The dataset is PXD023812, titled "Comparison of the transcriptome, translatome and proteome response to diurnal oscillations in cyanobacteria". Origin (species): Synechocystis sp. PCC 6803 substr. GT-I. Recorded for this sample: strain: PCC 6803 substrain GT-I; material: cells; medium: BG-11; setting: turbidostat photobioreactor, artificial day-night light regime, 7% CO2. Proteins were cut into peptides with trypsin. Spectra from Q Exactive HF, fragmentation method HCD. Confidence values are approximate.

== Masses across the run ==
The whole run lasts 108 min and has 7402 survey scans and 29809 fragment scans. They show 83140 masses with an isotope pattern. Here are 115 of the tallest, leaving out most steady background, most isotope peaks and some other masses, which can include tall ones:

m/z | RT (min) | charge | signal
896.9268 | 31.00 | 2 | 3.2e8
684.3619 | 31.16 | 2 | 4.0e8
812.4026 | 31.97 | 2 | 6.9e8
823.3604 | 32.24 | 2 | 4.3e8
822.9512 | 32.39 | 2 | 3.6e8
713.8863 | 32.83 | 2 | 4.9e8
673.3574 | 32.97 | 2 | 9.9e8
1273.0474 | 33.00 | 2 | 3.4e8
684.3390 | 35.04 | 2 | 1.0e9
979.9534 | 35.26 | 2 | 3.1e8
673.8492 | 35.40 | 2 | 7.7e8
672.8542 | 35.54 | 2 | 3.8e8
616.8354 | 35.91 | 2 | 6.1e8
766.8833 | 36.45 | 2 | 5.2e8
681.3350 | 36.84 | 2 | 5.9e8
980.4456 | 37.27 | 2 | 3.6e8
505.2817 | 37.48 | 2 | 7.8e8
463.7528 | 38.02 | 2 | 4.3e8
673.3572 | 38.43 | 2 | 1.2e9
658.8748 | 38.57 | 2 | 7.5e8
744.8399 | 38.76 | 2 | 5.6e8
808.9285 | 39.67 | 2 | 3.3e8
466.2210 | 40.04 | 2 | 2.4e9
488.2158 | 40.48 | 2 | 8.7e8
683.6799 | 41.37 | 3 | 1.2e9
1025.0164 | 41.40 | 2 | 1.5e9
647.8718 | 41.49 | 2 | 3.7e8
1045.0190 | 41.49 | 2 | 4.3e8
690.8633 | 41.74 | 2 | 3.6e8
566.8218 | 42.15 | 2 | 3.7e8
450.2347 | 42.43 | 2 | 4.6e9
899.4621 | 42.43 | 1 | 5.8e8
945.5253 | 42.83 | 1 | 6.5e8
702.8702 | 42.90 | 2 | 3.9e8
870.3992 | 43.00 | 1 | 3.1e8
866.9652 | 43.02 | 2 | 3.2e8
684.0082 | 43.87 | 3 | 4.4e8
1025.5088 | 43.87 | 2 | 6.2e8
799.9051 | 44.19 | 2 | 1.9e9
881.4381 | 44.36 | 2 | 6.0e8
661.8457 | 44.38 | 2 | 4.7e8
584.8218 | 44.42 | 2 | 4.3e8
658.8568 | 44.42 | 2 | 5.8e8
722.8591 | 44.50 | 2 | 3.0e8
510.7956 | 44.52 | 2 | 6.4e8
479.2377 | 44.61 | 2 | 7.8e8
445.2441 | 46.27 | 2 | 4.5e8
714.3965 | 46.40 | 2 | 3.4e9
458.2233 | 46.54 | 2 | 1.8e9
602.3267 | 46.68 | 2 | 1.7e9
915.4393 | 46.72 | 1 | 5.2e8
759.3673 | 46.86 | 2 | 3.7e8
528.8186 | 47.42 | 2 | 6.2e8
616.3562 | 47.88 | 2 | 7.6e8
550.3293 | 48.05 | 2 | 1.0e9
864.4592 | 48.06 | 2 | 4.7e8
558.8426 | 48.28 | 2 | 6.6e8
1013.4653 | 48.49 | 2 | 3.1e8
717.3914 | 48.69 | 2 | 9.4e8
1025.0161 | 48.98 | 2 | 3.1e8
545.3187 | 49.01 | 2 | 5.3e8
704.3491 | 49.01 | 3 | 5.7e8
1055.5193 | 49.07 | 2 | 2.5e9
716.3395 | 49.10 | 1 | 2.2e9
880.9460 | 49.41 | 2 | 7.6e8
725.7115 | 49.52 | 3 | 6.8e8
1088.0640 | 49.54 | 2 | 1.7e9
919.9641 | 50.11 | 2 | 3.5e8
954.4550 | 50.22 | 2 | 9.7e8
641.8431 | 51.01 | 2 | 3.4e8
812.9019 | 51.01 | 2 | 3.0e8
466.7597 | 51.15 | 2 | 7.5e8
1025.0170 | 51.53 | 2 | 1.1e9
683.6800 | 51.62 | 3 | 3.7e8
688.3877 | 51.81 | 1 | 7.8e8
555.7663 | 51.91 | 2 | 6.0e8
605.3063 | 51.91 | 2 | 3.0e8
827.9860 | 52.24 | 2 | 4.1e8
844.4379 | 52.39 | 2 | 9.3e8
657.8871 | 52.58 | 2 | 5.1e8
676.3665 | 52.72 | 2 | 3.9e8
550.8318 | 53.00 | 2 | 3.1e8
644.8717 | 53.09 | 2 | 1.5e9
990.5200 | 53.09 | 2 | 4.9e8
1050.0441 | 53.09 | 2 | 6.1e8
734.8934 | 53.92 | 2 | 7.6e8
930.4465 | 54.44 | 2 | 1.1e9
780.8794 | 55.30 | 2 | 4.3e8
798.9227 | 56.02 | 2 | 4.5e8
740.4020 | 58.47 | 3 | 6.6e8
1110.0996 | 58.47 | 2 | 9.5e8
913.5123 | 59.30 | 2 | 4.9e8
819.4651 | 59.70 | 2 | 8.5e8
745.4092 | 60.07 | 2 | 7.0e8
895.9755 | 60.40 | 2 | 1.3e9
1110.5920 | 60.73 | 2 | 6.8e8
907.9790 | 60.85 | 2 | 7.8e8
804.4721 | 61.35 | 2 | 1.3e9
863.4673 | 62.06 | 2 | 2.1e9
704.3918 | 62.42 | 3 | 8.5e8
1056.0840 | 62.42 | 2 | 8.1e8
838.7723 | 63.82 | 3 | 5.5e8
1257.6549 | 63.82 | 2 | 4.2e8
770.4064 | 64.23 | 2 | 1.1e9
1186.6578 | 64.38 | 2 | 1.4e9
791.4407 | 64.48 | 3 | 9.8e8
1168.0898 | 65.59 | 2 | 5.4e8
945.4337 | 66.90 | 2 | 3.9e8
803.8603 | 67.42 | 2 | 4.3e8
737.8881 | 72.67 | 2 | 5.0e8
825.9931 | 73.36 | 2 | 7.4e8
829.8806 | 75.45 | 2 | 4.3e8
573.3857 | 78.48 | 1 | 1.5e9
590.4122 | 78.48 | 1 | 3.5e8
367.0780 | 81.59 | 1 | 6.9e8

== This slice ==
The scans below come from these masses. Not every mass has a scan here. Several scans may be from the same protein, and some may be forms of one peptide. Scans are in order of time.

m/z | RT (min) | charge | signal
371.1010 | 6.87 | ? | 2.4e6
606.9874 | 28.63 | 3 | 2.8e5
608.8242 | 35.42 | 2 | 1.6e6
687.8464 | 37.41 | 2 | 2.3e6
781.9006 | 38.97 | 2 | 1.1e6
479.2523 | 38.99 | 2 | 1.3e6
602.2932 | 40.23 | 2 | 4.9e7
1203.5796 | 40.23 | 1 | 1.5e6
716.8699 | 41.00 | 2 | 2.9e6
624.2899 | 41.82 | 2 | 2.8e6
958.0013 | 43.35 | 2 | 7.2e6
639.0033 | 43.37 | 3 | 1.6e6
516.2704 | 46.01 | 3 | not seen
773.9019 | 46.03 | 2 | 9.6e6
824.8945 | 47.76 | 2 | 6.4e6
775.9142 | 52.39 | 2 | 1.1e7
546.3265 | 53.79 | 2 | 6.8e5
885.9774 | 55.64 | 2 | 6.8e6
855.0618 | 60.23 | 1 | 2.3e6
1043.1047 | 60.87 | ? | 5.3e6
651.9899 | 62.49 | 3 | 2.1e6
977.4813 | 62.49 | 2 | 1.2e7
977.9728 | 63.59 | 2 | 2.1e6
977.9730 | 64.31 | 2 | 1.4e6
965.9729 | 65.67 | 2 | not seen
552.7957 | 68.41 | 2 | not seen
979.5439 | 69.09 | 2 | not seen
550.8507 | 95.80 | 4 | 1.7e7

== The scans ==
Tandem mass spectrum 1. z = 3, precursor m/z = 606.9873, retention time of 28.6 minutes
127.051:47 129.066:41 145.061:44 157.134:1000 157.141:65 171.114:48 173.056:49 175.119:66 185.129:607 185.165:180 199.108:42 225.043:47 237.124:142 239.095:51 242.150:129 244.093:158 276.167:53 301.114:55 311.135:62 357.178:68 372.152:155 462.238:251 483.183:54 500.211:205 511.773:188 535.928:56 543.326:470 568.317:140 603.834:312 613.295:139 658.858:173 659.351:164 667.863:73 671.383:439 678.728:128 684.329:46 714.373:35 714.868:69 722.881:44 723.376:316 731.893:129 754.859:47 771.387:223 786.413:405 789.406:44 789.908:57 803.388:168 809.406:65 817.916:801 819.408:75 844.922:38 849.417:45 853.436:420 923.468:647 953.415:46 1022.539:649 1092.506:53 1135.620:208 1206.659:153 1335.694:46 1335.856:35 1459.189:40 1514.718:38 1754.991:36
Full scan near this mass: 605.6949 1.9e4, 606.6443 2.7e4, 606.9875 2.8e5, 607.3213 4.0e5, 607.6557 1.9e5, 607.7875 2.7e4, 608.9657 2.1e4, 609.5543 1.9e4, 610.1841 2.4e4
Fragment matches:
internal-AG 129.066
internal-GN[Deamidated]-CO 145.061
a2 157.134
internal-GI 171.114
internal-GN[Deamidated] 173.056
y1 175.119
b2 185.129
b3 242.150
internal-N[Deamidated]Q 244.093
y2 276.167
internal-GN[Deamidated]Q 301.114
b4 357.178
internal-N[Deamidated]QQ 372.152
y8 2+ 462.238
y9 2+ 511.773
y5 543.326
y10 2+ 568.317
y11 2+ 603.834
b6 613.295
y12-H2O 2+ 658.858
y12-NH3 2+ 659.351
y12 2+ 667.863
y6 671.383
b7 684.329
y13-H2O 2+ 722.881
y13-NH3 2+ 723.376
y13 2+ 731.893
y7 786.413
y14 2+ 789.406
y14 2+ isotope 789.908
y15-NH3 2+ 809.406
y15 2+ 817.916
y16-NH3 2+ 844.922
y16 2+ 853.436
y8 923.468
y9 1022.539
y10 1135.620
y11 1206.659
Possible sequences:
1. LAGN[Deamidated]QQAIVHDQPGITR (very high, 99%)
From: GTPase Der (der, P74120)

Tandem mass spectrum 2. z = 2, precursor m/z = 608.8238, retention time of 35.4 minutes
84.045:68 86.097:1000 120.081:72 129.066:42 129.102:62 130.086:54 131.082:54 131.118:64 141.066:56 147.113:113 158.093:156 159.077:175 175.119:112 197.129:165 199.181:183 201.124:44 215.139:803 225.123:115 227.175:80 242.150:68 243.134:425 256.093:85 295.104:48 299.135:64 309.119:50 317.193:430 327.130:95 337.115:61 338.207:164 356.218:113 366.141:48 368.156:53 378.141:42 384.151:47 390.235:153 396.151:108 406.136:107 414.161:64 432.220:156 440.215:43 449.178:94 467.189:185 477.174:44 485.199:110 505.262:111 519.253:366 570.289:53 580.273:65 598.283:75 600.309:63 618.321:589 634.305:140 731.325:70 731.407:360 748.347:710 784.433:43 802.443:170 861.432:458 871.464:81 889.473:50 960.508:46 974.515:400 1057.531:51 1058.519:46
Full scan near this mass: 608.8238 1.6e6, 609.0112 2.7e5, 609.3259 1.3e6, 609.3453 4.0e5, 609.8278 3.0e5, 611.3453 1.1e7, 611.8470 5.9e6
Fragment matches:
imm(E-H2O) 84.045
imm(L/I) 86.097
y1-H2O 129.102
y1-NH3 130.086
y1 147.113
internal-IL-CO 199.181
a2 215.139
b2-H2O 225.123
internal-IL 227.175
b2 243.134
b3-H2O 338.207
b3 356.218
y4 390.235
y5 505.262
precursor-NH3 2+ 600.309
y6 634.305
y7-NH3 731.325
y7 748.347
y8 861.432
y9 974.515
Possible sequences:
1. EILLNEDGSVK (very high, 99%)
From: Phytoene dehydrogenase (pds, P29273)

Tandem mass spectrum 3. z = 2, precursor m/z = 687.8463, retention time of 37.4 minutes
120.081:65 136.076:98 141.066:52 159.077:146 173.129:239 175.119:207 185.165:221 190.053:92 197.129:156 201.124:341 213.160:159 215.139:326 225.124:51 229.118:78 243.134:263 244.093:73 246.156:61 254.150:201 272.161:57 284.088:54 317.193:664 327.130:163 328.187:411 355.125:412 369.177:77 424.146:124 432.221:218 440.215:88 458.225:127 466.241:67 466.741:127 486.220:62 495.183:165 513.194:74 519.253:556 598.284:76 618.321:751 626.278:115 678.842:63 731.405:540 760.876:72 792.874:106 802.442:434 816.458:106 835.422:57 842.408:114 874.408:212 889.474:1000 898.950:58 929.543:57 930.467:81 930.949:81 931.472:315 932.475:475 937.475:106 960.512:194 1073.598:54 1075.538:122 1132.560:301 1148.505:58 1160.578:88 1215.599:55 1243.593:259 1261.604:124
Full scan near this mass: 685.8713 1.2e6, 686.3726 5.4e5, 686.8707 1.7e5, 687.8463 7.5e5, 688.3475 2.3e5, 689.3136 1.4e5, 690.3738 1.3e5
Fragment matches: no ion series assigned
Possible sequences: unknown

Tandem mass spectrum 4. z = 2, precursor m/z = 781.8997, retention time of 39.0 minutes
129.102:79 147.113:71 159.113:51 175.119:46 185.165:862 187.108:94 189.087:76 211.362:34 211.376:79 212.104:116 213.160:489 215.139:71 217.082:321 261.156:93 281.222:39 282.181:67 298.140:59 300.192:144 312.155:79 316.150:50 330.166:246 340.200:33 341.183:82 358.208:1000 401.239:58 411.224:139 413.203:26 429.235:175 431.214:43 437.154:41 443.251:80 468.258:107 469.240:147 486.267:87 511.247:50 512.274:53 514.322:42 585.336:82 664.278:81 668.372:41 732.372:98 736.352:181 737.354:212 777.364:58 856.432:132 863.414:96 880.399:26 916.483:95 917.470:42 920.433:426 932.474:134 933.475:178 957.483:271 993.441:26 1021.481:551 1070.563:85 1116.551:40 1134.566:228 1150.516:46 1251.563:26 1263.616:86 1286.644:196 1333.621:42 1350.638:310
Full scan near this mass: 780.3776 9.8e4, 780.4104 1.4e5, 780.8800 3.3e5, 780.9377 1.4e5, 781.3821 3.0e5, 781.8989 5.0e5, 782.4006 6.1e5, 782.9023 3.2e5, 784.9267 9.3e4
Fragment matches:
y1-H2O 129.102
y1 147.113
internal-VS-CO 159.113
a2 185.165
internal-VS 187.108
internal-SE-CO 189.087
internal-PN 212.104
b2 213.160
internal-LT 215.139
internal-SE 217.082
y2 261.156
b3-H2O 282.181
internal-VSE-H2O 298.140
b3 300.192
internal-SEL-H2O 312.155
internal-VSE 316.150
internal-SEL 330.166
y3-H2O 340.200
y3-NH3 341.183
y3 358.208
a4 401.239
b4-H2O 411.224
b4 429.235
internal-SELT 431.214
internal-TGMM[Oxidation] 437.154
y4-H2O 468.258
y4-NH3 469.240
y4 486.267
y9 2+ 511.247
y5 585.336
y6-CH4SO 668.372
y6 732.372
y8-CH4SO 856.432
y7 863.414
y8 920.433
y9-CH4SO 957.483
y9 1021.481
y10-CH4SO 1070.563
y10-H2O 1116.551
y10 1134.566
y11 1263.616
y12-CH4SO 1286.644
y12-NH3 1333.621
y12 1350.638
Possible sequences:
1. LVSELTGMM[Oxidation]VQPNK (high, 95%)
From: 2-isopropylmalate synthase (leuA, P48576)

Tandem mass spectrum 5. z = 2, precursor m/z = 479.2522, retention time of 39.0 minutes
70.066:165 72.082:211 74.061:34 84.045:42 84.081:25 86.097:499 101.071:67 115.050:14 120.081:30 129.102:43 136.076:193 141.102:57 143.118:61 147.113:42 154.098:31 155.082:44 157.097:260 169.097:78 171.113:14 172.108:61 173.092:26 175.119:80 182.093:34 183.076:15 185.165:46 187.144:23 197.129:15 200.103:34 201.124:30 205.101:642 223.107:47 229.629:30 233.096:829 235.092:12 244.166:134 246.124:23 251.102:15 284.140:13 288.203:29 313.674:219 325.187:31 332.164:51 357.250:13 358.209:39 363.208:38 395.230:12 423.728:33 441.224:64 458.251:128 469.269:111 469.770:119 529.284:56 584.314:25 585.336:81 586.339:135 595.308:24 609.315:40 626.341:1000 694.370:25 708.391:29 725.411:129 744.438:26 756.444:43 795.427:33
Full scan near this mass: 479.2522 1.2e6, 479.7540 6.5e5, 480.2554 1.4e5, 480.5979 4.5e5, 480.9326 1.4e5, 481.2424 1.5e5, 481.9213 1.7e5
Fragment matches:
imm(P) 70.066
imm(V) 72.082
a1 74.061
internal-PA-CO 141.102
internal-PA 169.097
y1 175.119
internal-VP 197.129
a2 205.101
b2 233.096
internal-PW 284.140
y5 2+ 313.674
b3 332.164
y6 2+ 363.208
y3-NH3 441.224
y3 458.251
y4 529.284
y5-NH3 609.315
y5 626.341
y6 725.411
Possible sequences:
1. TMVPAPWR (very high, 99%)
From: Phytoene dehydrogenase (pds, P29273)
Further peaks fit a co-eluting peptide: YSLAEFTK, 2+, precursor 479.75. Ions: y1 147.113, b2 251.102, y3 395.230, y5 595.308, y6 708.391, y7 795.427

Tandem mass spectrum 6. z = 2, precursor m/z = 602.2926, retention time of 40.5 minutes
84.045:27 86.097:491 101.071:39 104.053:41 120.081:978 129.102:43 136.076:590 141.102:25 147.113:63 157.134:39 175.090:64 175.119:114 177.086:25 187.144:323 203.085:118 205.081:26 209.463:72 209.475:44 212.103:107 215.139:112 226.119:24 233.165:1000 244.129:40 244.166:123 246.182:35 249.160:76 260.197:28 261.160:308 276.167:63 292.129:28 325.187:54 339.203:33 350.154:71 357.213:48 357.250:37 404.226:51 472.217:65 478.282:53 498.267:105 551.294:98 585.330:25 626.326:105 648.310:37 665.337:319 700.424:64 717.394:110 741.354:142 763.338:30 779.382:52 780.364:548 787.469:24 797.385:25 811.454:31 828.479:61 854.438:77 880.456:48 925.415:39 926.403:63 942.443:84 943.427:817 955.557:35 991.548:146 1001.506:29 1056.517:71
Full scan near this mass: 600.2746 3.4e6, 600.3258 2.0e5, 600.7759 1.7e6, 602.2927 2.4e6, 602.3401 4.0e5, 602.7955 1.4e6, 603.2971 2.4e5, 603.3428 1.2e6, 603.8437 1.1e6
Fragment matches:
imm(E-H2O) 84.045
imm(L/I) 86.097
imm(M) 104.053
imm(F) 120.081
a2 175.090
y1 175.119
b2 203.085
internal-GAP 226.119
b3 350.154
y4 498.267
y5-H2O 551.294
y6 626.326
y7 741.354
y8 854.438
y9 1001.506
Possible sequences:
1. MAFLDGAPPER (very high, 99%)
From: Phytoene dehydrogenase (pds, P29273)

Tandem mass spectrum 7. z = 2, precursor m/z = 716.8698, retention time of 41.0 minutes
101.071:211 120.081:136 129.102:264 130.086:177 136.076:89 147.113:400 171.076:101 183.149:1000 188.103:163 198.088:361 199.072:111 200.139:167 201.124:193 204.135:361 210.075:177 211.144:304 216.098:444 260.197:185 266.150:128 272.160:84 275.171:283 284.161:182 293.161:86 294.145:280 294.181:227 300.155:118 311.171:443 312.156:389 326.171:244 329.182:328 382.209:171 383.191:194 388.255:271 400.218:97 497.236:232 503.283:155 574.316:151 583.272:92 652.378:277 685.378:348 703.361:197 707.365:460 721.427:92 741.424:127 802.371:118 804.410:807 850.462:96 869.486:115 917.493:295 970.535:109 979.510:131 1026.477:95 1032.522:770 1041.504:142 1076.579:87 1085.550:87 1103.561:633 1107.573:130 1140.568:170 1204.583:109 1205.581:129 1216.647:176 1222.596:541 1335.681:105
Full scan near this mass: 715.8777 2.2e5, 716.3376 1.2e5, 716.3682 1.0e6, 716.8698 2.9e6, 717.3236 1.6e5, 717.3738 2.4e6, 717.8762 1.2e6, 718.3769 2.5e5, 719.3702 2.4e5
Fragment matches:
imm(Q) 101.071
imm(F) 120.081
y1-H2O 129.102
y1-NH3 130.086
y1 147.113
a2 183.149
b2 211.144
y2 260.197
b3 326.171
b5 583.272
y6 721.427
y7 850.462
y8 979.510
y9 1107.573
y10-H2O 1204.583
y10-H2O isotope 1205.581
y10 1222.596
y11 1335.681
Possible sequences:
1. PIDQEEFNTVIK (very high, 99%)
From: CheY subfamily (sll0039, Q55447)

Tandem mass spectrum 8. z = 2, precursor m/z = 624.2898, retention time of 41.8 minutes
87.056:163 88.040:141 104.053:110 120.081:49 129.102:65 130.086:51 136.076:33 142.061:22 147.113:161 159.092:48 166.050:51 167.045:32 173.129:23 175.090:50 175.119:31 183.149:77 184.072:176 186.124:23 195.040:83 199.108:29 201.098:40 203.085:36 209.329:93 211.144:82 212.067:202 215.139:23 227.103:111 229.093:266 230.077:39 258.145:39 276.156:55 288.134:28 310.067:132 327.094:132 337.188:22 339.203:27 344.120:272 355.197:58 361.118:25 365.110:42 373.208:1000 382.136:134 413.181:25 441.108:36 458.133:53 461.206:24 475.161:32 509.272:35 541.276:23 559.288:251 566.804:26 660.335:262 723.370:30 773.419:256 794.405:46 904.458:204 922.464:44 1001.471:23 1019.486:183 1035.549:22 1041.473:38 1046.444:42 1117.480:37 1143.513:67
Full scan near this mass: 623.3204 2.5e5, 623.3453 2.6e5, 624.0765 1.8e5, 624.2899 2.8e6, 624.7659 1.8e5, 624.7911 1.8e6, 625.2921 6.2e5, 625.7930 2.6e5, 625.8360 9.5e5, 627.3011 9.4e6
Fragment matches:
a1 87.056
imm(D) 88.040
imm(M) 104.053
y1-H2O 129.102
y1-NH3 130.086
y1 147.113
imm(W) 159.092
internal-PE-CO 199.108
a2 201.098
b2-NH3 212.067
internal-LT 215.139
internal-PE 227.103
b2 229.093
internal-ND 230.077
y2-H2O 258.145
y2 276.156
internal-TW 288.134
b3-NH3 327.094
b3 344.120
y3-H2O 355.197
internal-NDM 361.118
y3 373.208
internal-WPE 413.181
b4-NH3 458.133
internal-DMLT 461.206
b4 475.161
y4-H2O 541.276
y4 559.288
y5 660.335
y6 773.419
y7 904.458
y8-H2O 1001.471
y8 1019.486
Possible sequences:
1. NNDMLTWPEK (very high, 99%)
From: Phytoene dehydrogenase (pds, P29273)
Further peaks fit a co-eluting peptide: LPIQAVDGSAFK, 2+, precursor 623.35. Ions: b2 211.144, y5 509.272, y7 723.370, y8 794.405, y9 922.464, y10 1035.549

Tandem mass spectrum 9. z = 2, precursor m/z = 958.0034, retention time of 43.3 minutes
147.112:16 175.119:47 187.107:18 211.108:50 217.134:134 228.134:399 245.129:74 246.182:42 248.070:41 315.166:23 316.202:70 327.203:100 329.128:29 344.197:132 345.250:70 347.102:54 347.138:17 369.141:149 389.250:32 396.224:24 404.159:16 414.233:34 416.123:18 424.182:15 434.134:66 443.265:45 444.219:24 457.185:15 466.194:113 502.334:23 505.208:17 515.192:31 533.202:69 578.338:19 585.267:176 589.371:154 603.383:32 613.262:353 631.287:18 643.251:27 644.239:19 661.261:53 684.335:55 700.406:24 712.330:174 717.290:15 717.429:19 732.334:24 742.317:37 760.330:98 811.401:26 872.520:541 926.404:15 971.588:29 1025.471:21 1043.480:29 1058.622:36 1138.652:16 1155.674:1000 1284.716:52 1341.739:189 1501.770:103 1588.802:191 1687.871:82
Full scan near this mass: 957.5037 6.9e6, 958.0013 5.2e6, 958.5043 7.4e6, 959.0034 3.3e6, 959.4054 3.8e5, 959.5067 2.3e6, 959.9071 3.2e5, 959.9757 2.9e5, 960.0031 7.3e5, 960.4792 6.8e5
Fragment matches:
y1 175.119
internal-VS 187.107
b2-NH3 211.108
b2 228.134
internal-SC[Carbamidomethyl] 248.070
internal-QVS 315.166
b3 327.203
internal-VSC[Carbamidomethyl]-H2O 329.128
internal-C[Carbamidomethyl]GE 347.102
internal-VSC[Carbamidomethyl] 347.138
y3 389.250
b4-H2O 396.224
internal-VSC[Carbamidomethyl]G 404.159
b4 414.233
internal-SC[Carbamidomethyl]GE 434.134
y4 502.334
y11 2+ 578.338
y5 603.383
b6 631.287
a7 732.334
b7-H2O 742.317
b7 760.330
y8 872.520
b9-H2O 926.404
y9 971.588
b10-H2O 1025.471
b10 1043.480
y10 1058.622
y11-NH3 1138.652
y11 1155.674
y12 1284.716
y13 1341.739
y14 1501.770
y15 1588.802
y16 1687.871
Possible sequences:
1. VQVSC[Carbamidomethyl]GEPSVPTATLTIR (very high, 99%)
From: 2-isopropylmalate synthase (leuA, P48576)

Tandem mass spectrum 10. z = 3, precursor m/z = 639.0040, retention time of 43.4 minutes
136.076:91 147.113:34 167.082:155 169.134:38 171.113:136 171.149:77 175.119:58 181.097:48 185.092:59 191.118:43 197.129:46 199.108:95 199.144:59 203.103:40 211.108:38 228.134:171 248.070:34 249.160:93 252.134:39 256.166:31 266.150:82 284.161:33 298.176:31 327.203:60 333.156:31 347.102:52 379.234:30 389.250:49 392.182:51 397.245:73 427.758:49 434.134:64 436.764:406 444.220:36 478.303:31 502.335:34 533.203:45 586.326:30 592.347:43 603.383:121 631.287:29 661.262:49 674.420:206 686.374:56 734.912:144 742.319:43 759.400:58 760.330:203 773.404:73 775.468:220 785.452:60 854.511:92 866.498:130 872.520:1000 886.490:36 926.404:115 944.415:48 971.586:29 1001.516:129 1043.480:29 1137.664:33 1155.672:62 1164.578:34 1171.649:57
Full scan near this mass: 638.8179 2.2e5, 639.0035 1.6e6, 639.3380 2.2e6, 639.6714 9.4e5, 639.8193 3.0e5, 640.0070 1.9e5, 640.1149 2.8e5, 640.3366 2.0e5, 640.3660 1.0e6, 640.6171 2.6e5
Same neutral mass as scan 9, at another charge and at about the same time. The peaks in common include that scan's b10, y1, y3, y4, y5, y8, y9 and y11.
Fragment matches:
internal-PS-H2O 167.082
internal-VP-CO 169.134
internal-PT-CO 171.113
y1 175.119
internal-PT-H2O 181.097
internal-PS 185.092
internal-VP 197.129
internal-PT 199.108
b2-NH3 211.108
b2 228.134
internal-SC[Carbamidomethyl] 248.070
internal-PSV-H2O 266.150
internal-PSV 284.161
internal-VPT 298.176
b3 327.203
internal-C[Carbamidomethyl]GE 347.102
y7-H2O 2+ 379.234
y3 389.250
y8-H2O 2+ 427.758
internal-SC[Carbamidomethyl]GE 434.134
y8 2+ 436.764
y4 502.335
y5 603.383
b6 631.287
y6 674.420
b7-H2O 742.319
b7 760.330
y7 775.468
y8-H2O 854.511
y8 872.520
b9-H2O 926.404
b9 944.415
y9 971.586
b10 1043.480
y11-H2O 1137.664
y11 1155.672
Possible sequences:
1. VQVSC[Carbamidomethyl]GEPSVPTATLTIR (very high, 99%)
From: 2-isopropylmalate synthase (leuA, P48576)

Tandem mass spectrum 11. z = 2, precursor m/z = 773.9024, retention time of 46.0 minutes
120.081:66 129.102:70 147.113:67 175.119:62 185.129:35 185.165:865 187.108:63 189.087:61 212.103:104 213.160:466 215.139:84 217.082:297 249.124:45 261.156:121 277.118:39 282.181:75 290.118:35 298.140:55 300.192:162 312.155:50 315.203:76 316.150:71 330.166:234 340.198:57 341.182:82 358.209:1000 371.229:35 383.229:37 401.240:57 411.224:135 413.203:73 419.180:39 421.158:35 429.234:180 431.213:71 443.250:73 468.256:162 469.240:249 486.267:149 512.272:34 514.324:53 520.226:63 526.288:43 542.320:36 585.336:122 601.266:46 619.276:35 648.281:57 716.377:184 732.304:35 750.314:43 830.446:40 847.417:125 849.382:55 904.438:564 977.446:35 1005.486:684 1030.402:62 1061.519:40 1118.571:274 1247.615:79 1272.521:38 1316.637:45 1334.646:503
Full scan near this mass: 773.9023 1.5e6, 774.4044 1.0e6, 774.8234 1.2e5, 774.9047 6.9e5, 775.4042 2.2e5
Relative to scan 4, the neutral mass is about 15.99 Da lighter. Recurring here: scan 4's b2, b3, b4, y1, y2, y3, y4 and y5. Moved by the same mass: that scan's y6 to 716.377, y7 to 847.417, y8 to 904.438, y9 to 1005.486, y10 to 1118.571.
Fragment matches:
y1-H2O 129.102
y1 147.113
a2 185.165
internal-VS 187.108
internal-SE-CO 189.087
internal-PN 212.103
b2 213.160
internal-LT 215.139
internal-SE 217.082
y2 261.156
b3-H2O 282.181
internal-TGM 290.118
internal-VSE-H2O 298.140
b3 300.192
internal-SEL-H2O 312.155
internal-VSE 316.150
internal-SEL 330.166
y3-H2O 340.198
y3-NH3 341.182
y3 358.209
a4 401.240
b4-H2O 411.224
internal-GMMV 419.180
internal-TGMM 421.158
b4 429.234
internal-SELT 431.213
y4-H2O 468.256
y4-NH3 469.240
y4 486.267
a5 514.324
b5 542.320
y5 585.336
y6 716.377
y7 847.417
y8 904.438
y9 1005.486
y10 1118.571
y11 1247.615
y12-H2O 1316.637
y12 1334.646
Possible sequences:
1. LVSELTGMMVQPNK (very high, 99%)
From: 2-isopropylmalate synthase (leuA, P48576)

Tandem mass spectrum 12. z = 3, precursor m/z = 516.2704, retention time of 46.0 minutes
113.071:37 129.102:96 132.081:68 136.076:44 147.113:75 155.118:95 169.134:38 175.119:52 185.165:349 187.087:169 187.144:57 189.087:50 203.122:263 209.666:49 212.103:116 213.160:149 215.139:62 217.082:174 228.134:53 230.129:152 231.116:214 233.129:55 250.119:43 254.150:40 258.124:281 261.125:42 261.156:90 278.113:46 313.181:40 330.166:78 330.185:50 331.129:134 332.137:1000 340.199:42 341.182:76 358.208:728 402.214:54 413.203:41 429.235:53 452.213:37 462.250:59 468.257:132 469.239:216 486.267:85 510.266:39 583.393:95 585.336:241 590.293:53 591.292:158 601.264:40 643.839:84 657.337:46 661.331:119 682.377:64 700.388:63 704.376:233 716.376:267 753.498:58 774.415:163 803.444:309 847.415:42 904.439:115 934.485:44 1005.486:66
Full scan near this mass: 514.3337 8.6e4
Same neutral mass as scan 11, at another charge and at about the same time. Shared peaks include scan 11's y2, y3, y4, y5, y6, y7, y8 and y9.
Fragment matches:
y1-H2O 129.102
y1 147.113
a2 185.165
b2 213.160
y2 261.156
internal-SEL 330.166
y3-H2O 340.199
y3-NH3 341.182
y3 358.208
b4 429.235
y4-H2O 468.257
y4-NH3 469.239
y4 486.267
precursor-H2O 3+ 510.266
y5 585.336
b7-H2O 682.377
b7 700.388
y6 716.376
y7 847.415
y8 904.439
y9 1005.486
Possible sequences:
1. LVSELTGMMVQPNK (very high, 99%)
From: 2-isopropylmalate synthase (leuA, P48576)

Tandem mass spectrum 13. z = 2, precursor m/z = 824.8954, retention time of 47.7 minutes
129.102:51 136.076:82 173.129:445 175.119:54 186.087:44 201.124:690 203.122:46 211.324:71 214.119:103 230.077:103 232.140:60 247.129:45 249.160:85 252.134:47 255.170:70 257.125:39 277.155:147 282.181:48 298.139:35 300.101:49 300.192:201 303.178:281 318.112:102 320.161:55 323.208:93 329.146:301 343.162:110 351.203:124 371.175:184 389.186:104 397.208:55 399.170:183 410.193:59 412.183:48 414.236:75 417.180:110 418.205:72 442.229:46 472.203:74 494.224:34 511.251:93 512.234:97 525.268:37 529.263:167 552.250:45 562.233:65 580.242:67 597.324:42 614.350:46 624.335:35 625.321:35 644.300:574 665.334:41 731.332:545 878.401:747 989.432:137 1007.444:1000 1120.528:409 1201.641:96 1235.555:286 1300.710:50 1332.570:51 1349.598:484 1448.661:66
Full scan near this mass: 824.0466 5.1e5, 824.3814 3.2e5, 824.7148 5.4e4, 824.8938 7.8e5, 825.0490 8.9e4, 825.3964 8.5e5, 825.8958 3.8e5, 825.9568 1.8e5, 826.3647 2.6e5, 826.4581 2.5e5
Fragment matches:
a2 173.129
y1 175.119
b2 201.124
internal-VN 214.119
internal-ND 230.077
y2 232.140
b3-H2O 282.181
b3 300.192
y3 303.178
internal-VND 329.146
internal-NDI 343.162
b4-NH3 397.208
b4 414.236
y4 418.205
internal-LVND 442.229
internal-NDIE 472.203
b5-H2O 511.251
b5-NH3 512.234
b5 529.263
y10-NH3 2+ 552.250
b6-H2O 624.335
b6-NH3 625.321
y6 644.300
y7 731.332
y8 878.401
y9-H2O 989.432
y9 1007.444
y10 1120.528
y11 1235.555
y12-NH3 1332.570
y12 1349.598
y13 1448.661
Possible sequences:
1. SLVNDIEFSPEDAGR (very high, 99%)
From: 2-isopropylmalate synthase (leuA, P48576)

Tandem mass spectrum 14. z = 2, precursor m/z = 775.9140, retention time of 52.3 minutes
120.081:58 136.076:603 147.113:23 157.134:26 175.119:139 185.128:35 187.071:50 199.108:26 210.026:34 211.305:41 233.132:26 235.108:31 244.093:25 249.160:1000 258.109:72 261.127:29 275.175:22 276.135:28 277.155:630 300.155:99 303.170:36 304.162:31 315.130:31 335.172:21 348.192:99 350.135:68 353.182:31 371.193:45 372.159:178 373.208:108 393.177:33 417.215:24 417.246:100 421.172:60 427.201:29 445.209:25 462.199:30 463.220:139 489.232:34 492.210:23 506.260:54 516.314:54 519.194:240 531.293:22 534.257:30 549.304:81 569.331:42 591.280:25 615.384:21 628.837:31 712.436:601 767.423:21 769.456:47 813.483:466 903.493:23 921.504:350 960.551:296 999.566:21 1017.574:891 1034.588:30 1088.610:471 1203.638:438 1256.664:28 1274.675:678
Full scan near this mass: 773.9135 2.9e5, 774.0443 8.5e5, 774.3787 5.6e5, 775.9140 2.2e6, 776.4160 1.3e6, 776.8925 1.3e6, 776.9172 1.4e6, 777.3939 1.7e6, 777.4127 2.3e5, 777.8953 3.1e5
Fragment matches:
imm(F) 120.081
imm(Y) 136.076
internal-LA-CO 157.134
y1 175.119
internal-LA 185.128
internal-AD 187.071
internal-TP 199.108
internal-DAG 244.093
a2 249.160
internal-ADA 258.109
internal-AGF 276.135
b2 277.155
internal-LAD 300.155
y2 304.162
internal-ADAG 315.130
b3 348.192
internal-LADA 371.193
y3 417.246
b4-H2O 445.209
b4 463.220
a5 506.260
y4 516.314
b5 534.257
b6 591.280
y5 615.384
y12-H2O 2+ 628.837
y6 712.436
y7 813.483
y8 960.551
y9-H2O 999.566
y9 1017.574
y10 1088.610
y11 1203.638
y12-H2O 1256.664
y12 1274.675
Possible sequences:
1. YLADAGFTPVVLER (very high, 99%)
From: Phytoene dehydrogenase (pds, P29273)

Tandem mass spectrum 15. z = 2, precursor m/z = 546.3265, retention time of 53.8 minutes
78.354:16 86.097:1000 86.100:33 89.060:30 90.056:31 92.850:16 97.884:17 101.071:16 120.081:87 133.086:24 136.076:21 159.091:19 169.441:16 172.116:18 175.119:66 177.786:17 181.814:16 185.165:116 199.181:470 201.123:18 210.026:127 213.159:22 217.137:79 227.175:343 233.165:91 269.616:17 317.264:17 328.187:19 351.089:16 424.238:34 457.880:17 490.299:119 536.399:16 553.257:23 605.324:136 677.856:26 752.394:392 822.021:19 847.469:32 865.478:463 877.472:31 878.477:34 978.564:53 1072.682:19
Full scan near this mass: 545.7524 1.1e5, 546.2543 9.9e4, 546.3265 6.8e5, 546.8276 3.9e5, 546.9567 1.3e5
Fragment matches:
imm(L/I) 86.097
imm(F) 120.081
y1 175.119
a2 199.181
b2 227.175
y7-H2O 2+ 424.238
y4 490.299
y5 605.324
y6 752.394
y7-H2O 847.469
y7 865.478
y8 978.564
Possible sequences:
1. ILIFDTTLR (very high, 99%)
From: 2-isopropylmalate synthase (leuA, P48576)

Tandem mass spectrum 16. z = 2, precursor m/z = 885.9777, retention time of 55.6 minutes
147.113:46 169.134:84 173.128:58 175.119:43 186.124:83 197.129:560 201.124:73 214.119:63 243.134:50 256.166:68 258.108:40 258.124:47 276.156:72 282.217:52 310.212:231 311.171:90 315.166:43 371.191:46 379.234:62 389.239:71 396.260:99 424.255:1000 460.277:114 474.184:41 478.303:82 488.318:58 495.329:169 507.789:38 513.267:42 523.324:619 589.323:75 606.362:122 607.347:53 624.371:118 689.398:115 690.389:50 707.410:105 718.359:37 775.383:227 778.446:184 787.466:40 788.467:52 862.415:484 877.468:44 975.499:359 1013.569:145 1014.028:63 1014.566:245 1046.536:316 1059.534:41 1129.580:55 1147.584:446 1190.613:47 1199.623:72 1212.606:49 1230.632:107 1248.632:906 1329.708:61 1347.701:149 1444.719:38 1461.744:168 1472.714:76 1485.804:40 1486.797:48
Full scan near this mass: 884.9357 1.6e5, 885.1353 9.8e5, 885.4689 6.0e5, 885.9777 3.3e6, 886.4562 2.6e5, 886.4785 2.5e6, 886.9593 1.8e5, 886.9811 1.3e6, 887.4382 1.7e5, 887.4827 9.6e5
Fragment matches:
y1 147.113
a2 169.134
internal-VT-CO 173.128
internal-NV-CO 186.124
b2 197.129
internal-VT 201.124
internal-NV 214.119
internal-LE 243.134
y2 276.156
a3 282.217
b3 310.212
internal-NVT 315.166
y3 389.239
a4 396.260
b4 424.255
y4 460.277
a5 495.329
b5 523.324
y5 589.323
b6-H2O 606.362
b6-NH3 607.347
b6 624.371
b7-H2O 707.410
y6 718.359
y7 775.383
b8-H2O 778.446
y8 862.415
precursor-NH3 2+ 877.468
y9 975.499
y10 1046.536
y11-H2O 1129.580
y11 1147.584
y12-H2O 1230.632
y12 1248.632
y13 1347.701
y14-NH3 1444.719
y14 1461.744
Possible sequences:
1. [Delta:H(2)C(2)]-LGINVTTAISGEEALEK (high, 85%)
From: CheY subfamily (sll0039, Q55447)

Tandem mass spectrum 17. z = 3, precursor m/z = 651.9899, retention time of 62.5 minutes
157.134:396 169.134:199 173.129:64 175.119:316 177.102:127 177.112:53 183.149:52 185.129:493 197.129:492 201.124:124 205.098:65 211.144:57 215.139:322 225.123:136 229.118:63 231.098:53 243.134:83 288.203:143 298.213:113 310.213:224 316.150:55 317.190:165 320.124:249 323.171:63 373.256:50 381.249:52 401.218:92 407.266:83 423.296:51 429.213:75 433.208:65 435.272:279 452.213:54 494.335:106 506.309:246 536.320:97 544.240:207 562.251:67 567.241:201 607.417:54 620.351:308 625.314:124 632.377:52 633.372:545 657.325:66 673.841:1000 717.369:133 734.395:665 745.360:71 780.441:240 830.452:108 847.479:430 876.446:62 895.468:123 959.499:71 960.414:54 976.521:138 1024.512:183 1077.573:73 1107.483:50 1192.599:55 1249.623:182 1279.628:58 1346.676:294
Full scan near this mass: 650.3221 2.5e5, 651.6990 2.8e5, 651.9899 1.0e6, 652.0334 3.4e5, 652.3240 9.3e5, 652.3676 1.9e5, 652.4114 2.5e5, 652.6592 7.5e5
Fragment matches:
y1 175.119
a2 215.139
b2-H2O 225.123
b2 243.134
y2 288.203
internal-DLS 316.150
internal-GFD 320.124
b4-H2O 429.213
internal-LGFD 433.208
y3 435.272
y4 506.309
b5-H2O 544.240
b5 562.251
y5 620.351
b6-H2O 657.325
y6-NH3 717.369
y6 734.395
y7-NH3 830.452
y7 847.479
y8-NH3 959.499
y8 976.521
y9 1077.573
b10 1107.483
y10 1192.599
y11 1279.628
Possible sequences:
1. ELGFDLSDTELNNAFIR (very high, 99%)
From: 2-isopropylmalate synthase (leuA, P48576)
Further peaks fit a co-eluting peptide: AIIPVLPPQEDFPYVVR, 3+, precursor 651.70. Ions: b2 185.129, b3 298.213, y3 373.256, b5 494.335, y4 536.320, b6 607.417, y5 633.372, y6 780.441, y7 895.468, y8 1024.512, y10 1249.623, y11 1346.676

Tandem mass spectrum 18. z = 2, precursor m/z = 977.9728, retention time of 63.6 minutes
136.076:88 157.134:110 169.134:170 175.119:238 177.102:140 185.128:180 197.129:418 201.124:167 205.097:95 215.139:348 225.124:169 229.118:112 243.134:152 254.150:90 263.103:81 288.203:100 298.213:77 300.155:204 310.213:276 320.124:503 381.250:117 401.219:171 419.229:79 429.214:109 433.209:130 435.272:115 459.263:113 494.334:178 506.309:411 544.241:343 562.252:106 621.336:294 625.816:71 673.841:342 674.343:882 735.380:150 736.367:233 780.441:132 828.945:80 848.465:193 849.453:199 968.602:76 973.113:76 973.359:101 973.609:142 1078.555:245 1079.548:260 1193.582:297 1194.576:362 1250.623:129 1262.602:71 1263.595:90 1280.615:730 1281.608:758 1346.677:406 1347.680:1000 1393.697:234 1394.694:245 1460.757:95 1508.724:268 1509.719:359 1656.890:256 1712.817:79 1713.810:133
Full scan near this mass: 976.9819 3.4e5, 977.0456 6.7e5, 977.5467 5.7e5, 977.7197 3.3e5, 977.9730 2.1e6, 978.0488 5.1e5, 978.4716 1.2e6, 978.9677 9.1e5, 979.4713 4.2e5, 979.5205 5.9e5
Compared with scan 17, the neutral mass is about 0.98 Da heavier. Shared peaks include scan 17's b2, b5, y1, y2, y3 and y4. Shifted by that mass: scan 17's y5 to 621.336, y6 to 735.380, y7 to 848.465, y9 to 1078.555, y10 to 1193.582.
Fragment matches:
y1 175.119
a2 215.139
b2-H2O 225.124
b2 243.134
y2 288.203
b3 300.155
internal-GFD 320.124
b4-H2O 429.214
internal-LGFD 433.209
y3 435.272
y4 506.309
b5-H2O 544.241
b5 562.252
y5 621.336
y6 735.380
y7 848.465
y9 1078.555
y10 1193.582
y10 isotope 1194.576
y11-H2O 1262.602
y11-NH3 1263.595
y11 1280.615
y11 isotope 1281.608
y12 1393.697
y12 isotope 1394.694
y13 1508.724
y13 isotope 1509.719
y15 1712.817
y15 isotope 1713.810
Possible sequences:
1. ELGFDLSDTELNN[Deamidated]AFIR (very high, 99%)
From: 2-isopropylmalate synthase (leuA, P48576)

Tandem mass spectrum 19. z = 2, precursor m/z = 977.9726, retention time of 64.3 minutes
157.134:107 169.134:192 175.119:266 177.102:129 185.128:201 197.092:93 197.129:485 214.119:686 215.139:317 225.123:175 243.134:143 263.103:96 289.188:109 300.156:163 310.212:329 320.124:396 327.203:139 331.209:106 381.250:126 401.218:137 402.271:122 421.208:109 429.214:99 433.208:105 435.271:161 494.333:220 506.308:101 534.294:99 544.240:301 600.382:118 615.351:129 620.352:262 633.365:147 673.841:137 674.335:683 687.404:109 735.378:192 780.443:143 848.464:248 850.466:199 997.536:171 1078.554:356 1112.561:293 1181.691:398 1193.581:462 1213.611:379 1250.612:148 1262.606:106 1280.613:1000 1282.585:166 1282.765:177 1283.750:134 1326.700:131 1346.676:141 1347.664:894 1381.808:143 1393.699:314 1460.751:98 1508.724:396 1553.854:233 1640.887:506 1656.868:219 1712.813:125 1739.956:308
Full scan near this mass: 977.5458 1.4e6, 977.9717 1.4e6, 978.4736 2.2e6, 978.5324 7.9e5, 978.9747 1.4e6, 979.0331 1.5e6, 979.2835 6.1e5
The same precursor as scan 18. A modification may sit on another residue here, which would move the fragments between the two sites. The peaks in common include that scan's y6, y7, y9, y10, y11, y12, y13 and y15.
Fragment matches:
y1 175.119
a2 215.139
b2-H2O 225.123
b2 243.134
b3 300.156
internal-GFD 320.124
b4-H2O 429.214
internal-LGFD 433.208
y3 435.271
y4 506.308
b5-H2O 544.240
y5 620.352
y6 735.378
y7 848.464
y9 1078.554
y10 1193.581
y11-H2O 1262.606
y11 1280.613
y12 1393.699
y13 1508.724
y15 1712.813
Possible sequences:
1. ELGFDLSDTELN[Deamidated]NAFIR (high, 95%)
From: 2-isopropylmalate synthase (leuA, P48576)

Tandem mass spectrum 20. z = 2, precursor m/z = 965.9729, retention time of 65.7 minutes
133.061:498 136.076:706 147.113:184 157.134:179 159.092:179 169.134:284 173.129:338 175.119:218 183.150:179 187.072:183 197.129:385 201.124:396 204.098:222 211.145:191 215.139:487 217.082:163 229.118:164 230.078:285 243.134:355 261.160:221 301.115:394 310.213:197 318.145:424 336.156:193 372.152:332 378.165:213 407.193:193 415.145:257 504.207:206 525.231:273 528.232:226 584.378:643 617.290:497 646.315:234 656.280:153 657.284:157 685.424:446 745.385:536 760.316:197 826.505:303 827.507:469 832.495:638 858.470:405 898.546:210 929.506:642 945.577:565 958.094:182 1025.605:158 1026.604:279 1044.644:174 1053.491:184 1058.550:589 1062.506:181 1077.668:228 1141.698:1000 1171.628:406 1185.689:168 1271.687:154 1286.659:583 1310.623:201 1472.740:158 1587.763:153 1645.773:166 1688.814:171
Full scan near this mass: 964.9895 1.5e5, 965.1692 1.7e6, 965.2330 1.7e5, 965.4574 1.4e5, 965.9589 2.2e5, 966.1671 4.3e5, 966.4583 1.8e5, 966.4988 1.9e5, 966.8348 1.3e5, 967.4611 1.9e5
Fragment matches:
imm(W) 159.092
y1 175.119
a2 215.139
b2 243.134
y5 646.315
y6 745.385
b6 760.316
y7 858.470
y8 929.506
y9 1058.550
y10 1171.628
y11 1286.659
y12 1472.740
y13 1587.763
y14 1688.814
Possible sequences:
1. EITDWDLEAIVNDEIR (very high, 99%)
From: 2-isopropylmalate synthase (leuA, P48576)

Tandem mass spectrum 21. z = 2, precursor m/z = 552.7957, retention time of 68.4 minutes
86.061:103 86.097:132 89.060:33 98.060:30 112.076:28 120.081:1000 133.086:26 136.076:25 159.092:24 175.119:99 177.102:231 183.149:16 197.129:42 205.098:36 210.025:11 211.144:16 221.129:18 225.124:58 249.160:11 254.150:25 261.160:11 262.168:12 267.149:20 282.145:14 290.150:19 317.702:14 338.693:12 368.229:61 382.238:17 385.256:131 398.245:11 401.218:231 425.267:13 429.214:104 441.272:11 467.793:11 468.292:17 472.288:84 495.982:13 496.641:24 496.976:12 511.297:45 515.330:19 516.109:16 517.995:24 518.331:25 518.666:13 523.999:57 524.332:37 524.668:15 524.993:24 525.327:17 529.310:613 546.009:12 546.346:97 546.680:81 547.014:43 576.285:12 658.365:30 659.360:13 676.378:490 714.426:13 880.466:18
Fragment matches:
imm(L/I) 86.097
imm(F) 120.081
y1 175.119
internal-GF-CO 177.102
internal-PI-CO 183.149
a2 197.129
internal-GF 205.098
internal-PI 211.144
b2 225.124
a3 254.150
b3 282.145
y6 2+ 338.693
y3-NH3 368.229
y3 385.256
a4 401.218
b4 429.214
y4 472.288
y5-H2O 511.297
y5 529.310
b5 576.285
y6-H2O 658.365
y6 676.378
y8 880.466
Possible sequences:
1. [Gln->pyro-Glu]-QLGFFGSPIR (very high, 99%)
From: GTPase Der (der, P74120)

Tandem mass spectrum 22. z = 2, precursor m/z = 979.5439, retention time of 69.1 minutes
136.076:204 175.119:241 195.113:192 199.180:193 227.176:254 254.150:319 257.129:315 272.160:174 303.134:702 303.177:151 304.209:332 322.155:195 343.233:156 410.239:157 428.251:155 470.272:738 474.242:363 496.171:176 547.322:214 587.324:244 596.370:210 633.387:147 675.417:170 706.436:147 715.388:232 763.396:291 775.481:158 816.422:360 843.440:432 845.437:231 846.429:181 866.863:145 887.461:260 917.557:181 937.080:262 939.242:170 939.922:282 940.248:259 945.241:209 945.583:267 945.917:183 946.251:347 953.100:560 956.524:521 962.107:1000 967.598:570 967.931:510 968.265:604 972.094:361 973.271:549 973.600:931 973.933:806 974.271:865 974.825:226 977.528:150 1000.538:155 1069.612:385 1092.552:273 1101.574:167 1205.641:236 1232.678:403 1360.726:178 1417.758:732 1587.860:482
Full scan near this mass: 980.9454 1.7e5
Fragment matches:
imm(Y) 136.076
y1 175.119
b3-H2O 254.150
b3 272.160
b5-H2O 410.239
b5 428.251
y4 474.242
y5 587.324
y6 715.388
y7 843.440
y8 956.524
y9 1069.612
y10 1232.678
y11 1360.726
y12 1417.758
y14 1587.860
Possible sequences:
1. LSAVGLGQYILQQLGQNR (very high, 99%)
From: UPF0758 protein sll0766 (sll0766, P52601)

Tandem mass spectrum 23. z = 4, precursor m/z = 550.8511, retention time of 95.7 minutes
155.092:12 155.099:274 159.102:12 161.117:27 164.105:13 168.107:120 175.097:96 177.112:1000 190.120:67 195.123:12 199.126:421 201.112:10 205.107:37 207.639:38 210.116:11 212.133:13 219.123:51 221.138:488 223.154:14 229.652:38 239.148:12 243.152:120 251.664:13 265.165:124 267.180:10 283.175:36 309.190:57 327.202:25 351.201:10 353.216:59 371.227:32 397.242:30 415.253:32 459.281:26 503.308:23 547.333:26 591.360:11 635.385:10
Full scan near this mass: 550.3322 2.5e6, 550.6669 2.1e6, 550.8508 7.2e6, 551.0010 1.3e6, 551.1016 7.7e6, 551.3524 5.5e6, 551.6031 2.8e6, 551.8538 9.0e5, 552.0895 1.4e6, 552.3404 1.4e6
Fragment matches: no ion series assigned
Possible sequences: unassigned

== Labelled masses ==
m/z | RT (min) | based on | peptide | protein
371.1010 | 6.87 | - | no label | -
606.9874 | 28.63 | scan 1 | LAGN[Deamidated]QQAIVHDQPGITR | der
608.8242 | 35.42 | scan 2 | EILLNEDGSVK | pds
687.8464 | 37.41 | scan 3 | no label | -
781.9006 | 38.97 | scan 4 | LVSELTGMM[Oxidation]VQPNK | leuA
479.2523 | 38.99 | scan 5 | TMVPAPWR | pds
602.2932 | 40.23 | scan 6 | MAFLDGAPPER | pds
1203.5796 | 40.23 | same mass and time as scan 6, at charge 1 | MAFLDGAPPER | pds
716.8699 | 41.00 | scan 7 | PIDQEEFNTVIK | CheY subfamily (Q55447)
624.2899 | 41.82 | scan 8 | NNDMLTWPEK | pds
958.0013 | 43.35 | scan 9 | VQVSC[Carbamidomethyl]GEPSVPTATLTIR | leuA
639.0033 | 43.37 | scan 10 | VQVSC[Carbamidomethyl]GEPSVPTATLTIR | leuA
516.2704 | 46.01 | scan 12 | LVSELTGMMVQPNK | leuA
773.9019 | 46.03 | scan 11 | LVSELTGMMVQPNK | leuA
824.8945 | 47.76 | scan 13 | SLVNDIEFSPEDAGR | leuA
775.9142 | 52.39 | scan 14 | YLADAGFTPVVLER | pds
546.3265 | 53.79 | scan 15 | ILIFDTTLR | leuA
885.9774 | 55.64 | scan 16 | [Delta:H(2)C(2)]-LGINVTTAISGEEALEK | CheY subfamily (Q55447)
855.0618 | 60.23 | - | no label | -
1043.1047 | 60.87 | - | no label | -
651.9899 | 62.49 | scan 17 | ELGFDLSDTELNNAFIR | leuA
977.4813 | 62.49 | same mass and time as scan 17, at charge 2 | ELGFDLSDTELNNAFIR | leuA
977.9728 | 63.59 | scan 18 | ELGFDLSDTELNN[Deamidated]AFIR | leuA
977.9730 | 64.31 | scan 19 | ELGFDLSDTELN[Deamidated]NAFIR | leuA
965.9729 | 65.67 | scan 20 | EITDWDLEAIVNDEIR | leuA
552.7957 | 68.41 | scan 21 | [Gln->pyro-Glu]-QLGFFGSPIR | der
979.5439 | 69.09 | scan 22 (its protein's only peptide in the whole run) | LSAVGLGQYILQQLGQNR | sll0766 (rests on one peptide)
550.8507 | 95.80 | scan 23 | no label | -

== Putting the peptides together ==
- Scans 1 and 21: 2 peptides of GTPase Der (der, P74120). These scans cover residues 23-39 and 422-431 of its 452 residues.
- Scans 2, 5, 6, 8 and 14: 5 peptides of Phytoene dehydrogenase (pds, P29273). These scans cover residues 18-31, 116-125, 205-215, 239-249 and 280-287 of its 472 residues.
- Scans 4, 9, 10, 11, 12, 13, 15, 17, 18, 19 and 20: 6 peptides of 2-isopropylmalate synthase (leuA, P48576). These scans cover residues 8-16, 137-151, 289-302, 360-376, 386-401 and 412-429 of its 533 residues.
- Scans 7 and 16: 2 peptides of CheY subfamily (sll0039, Q55447). These scans cover residues 24-40 and 105-116 of its 119 residues.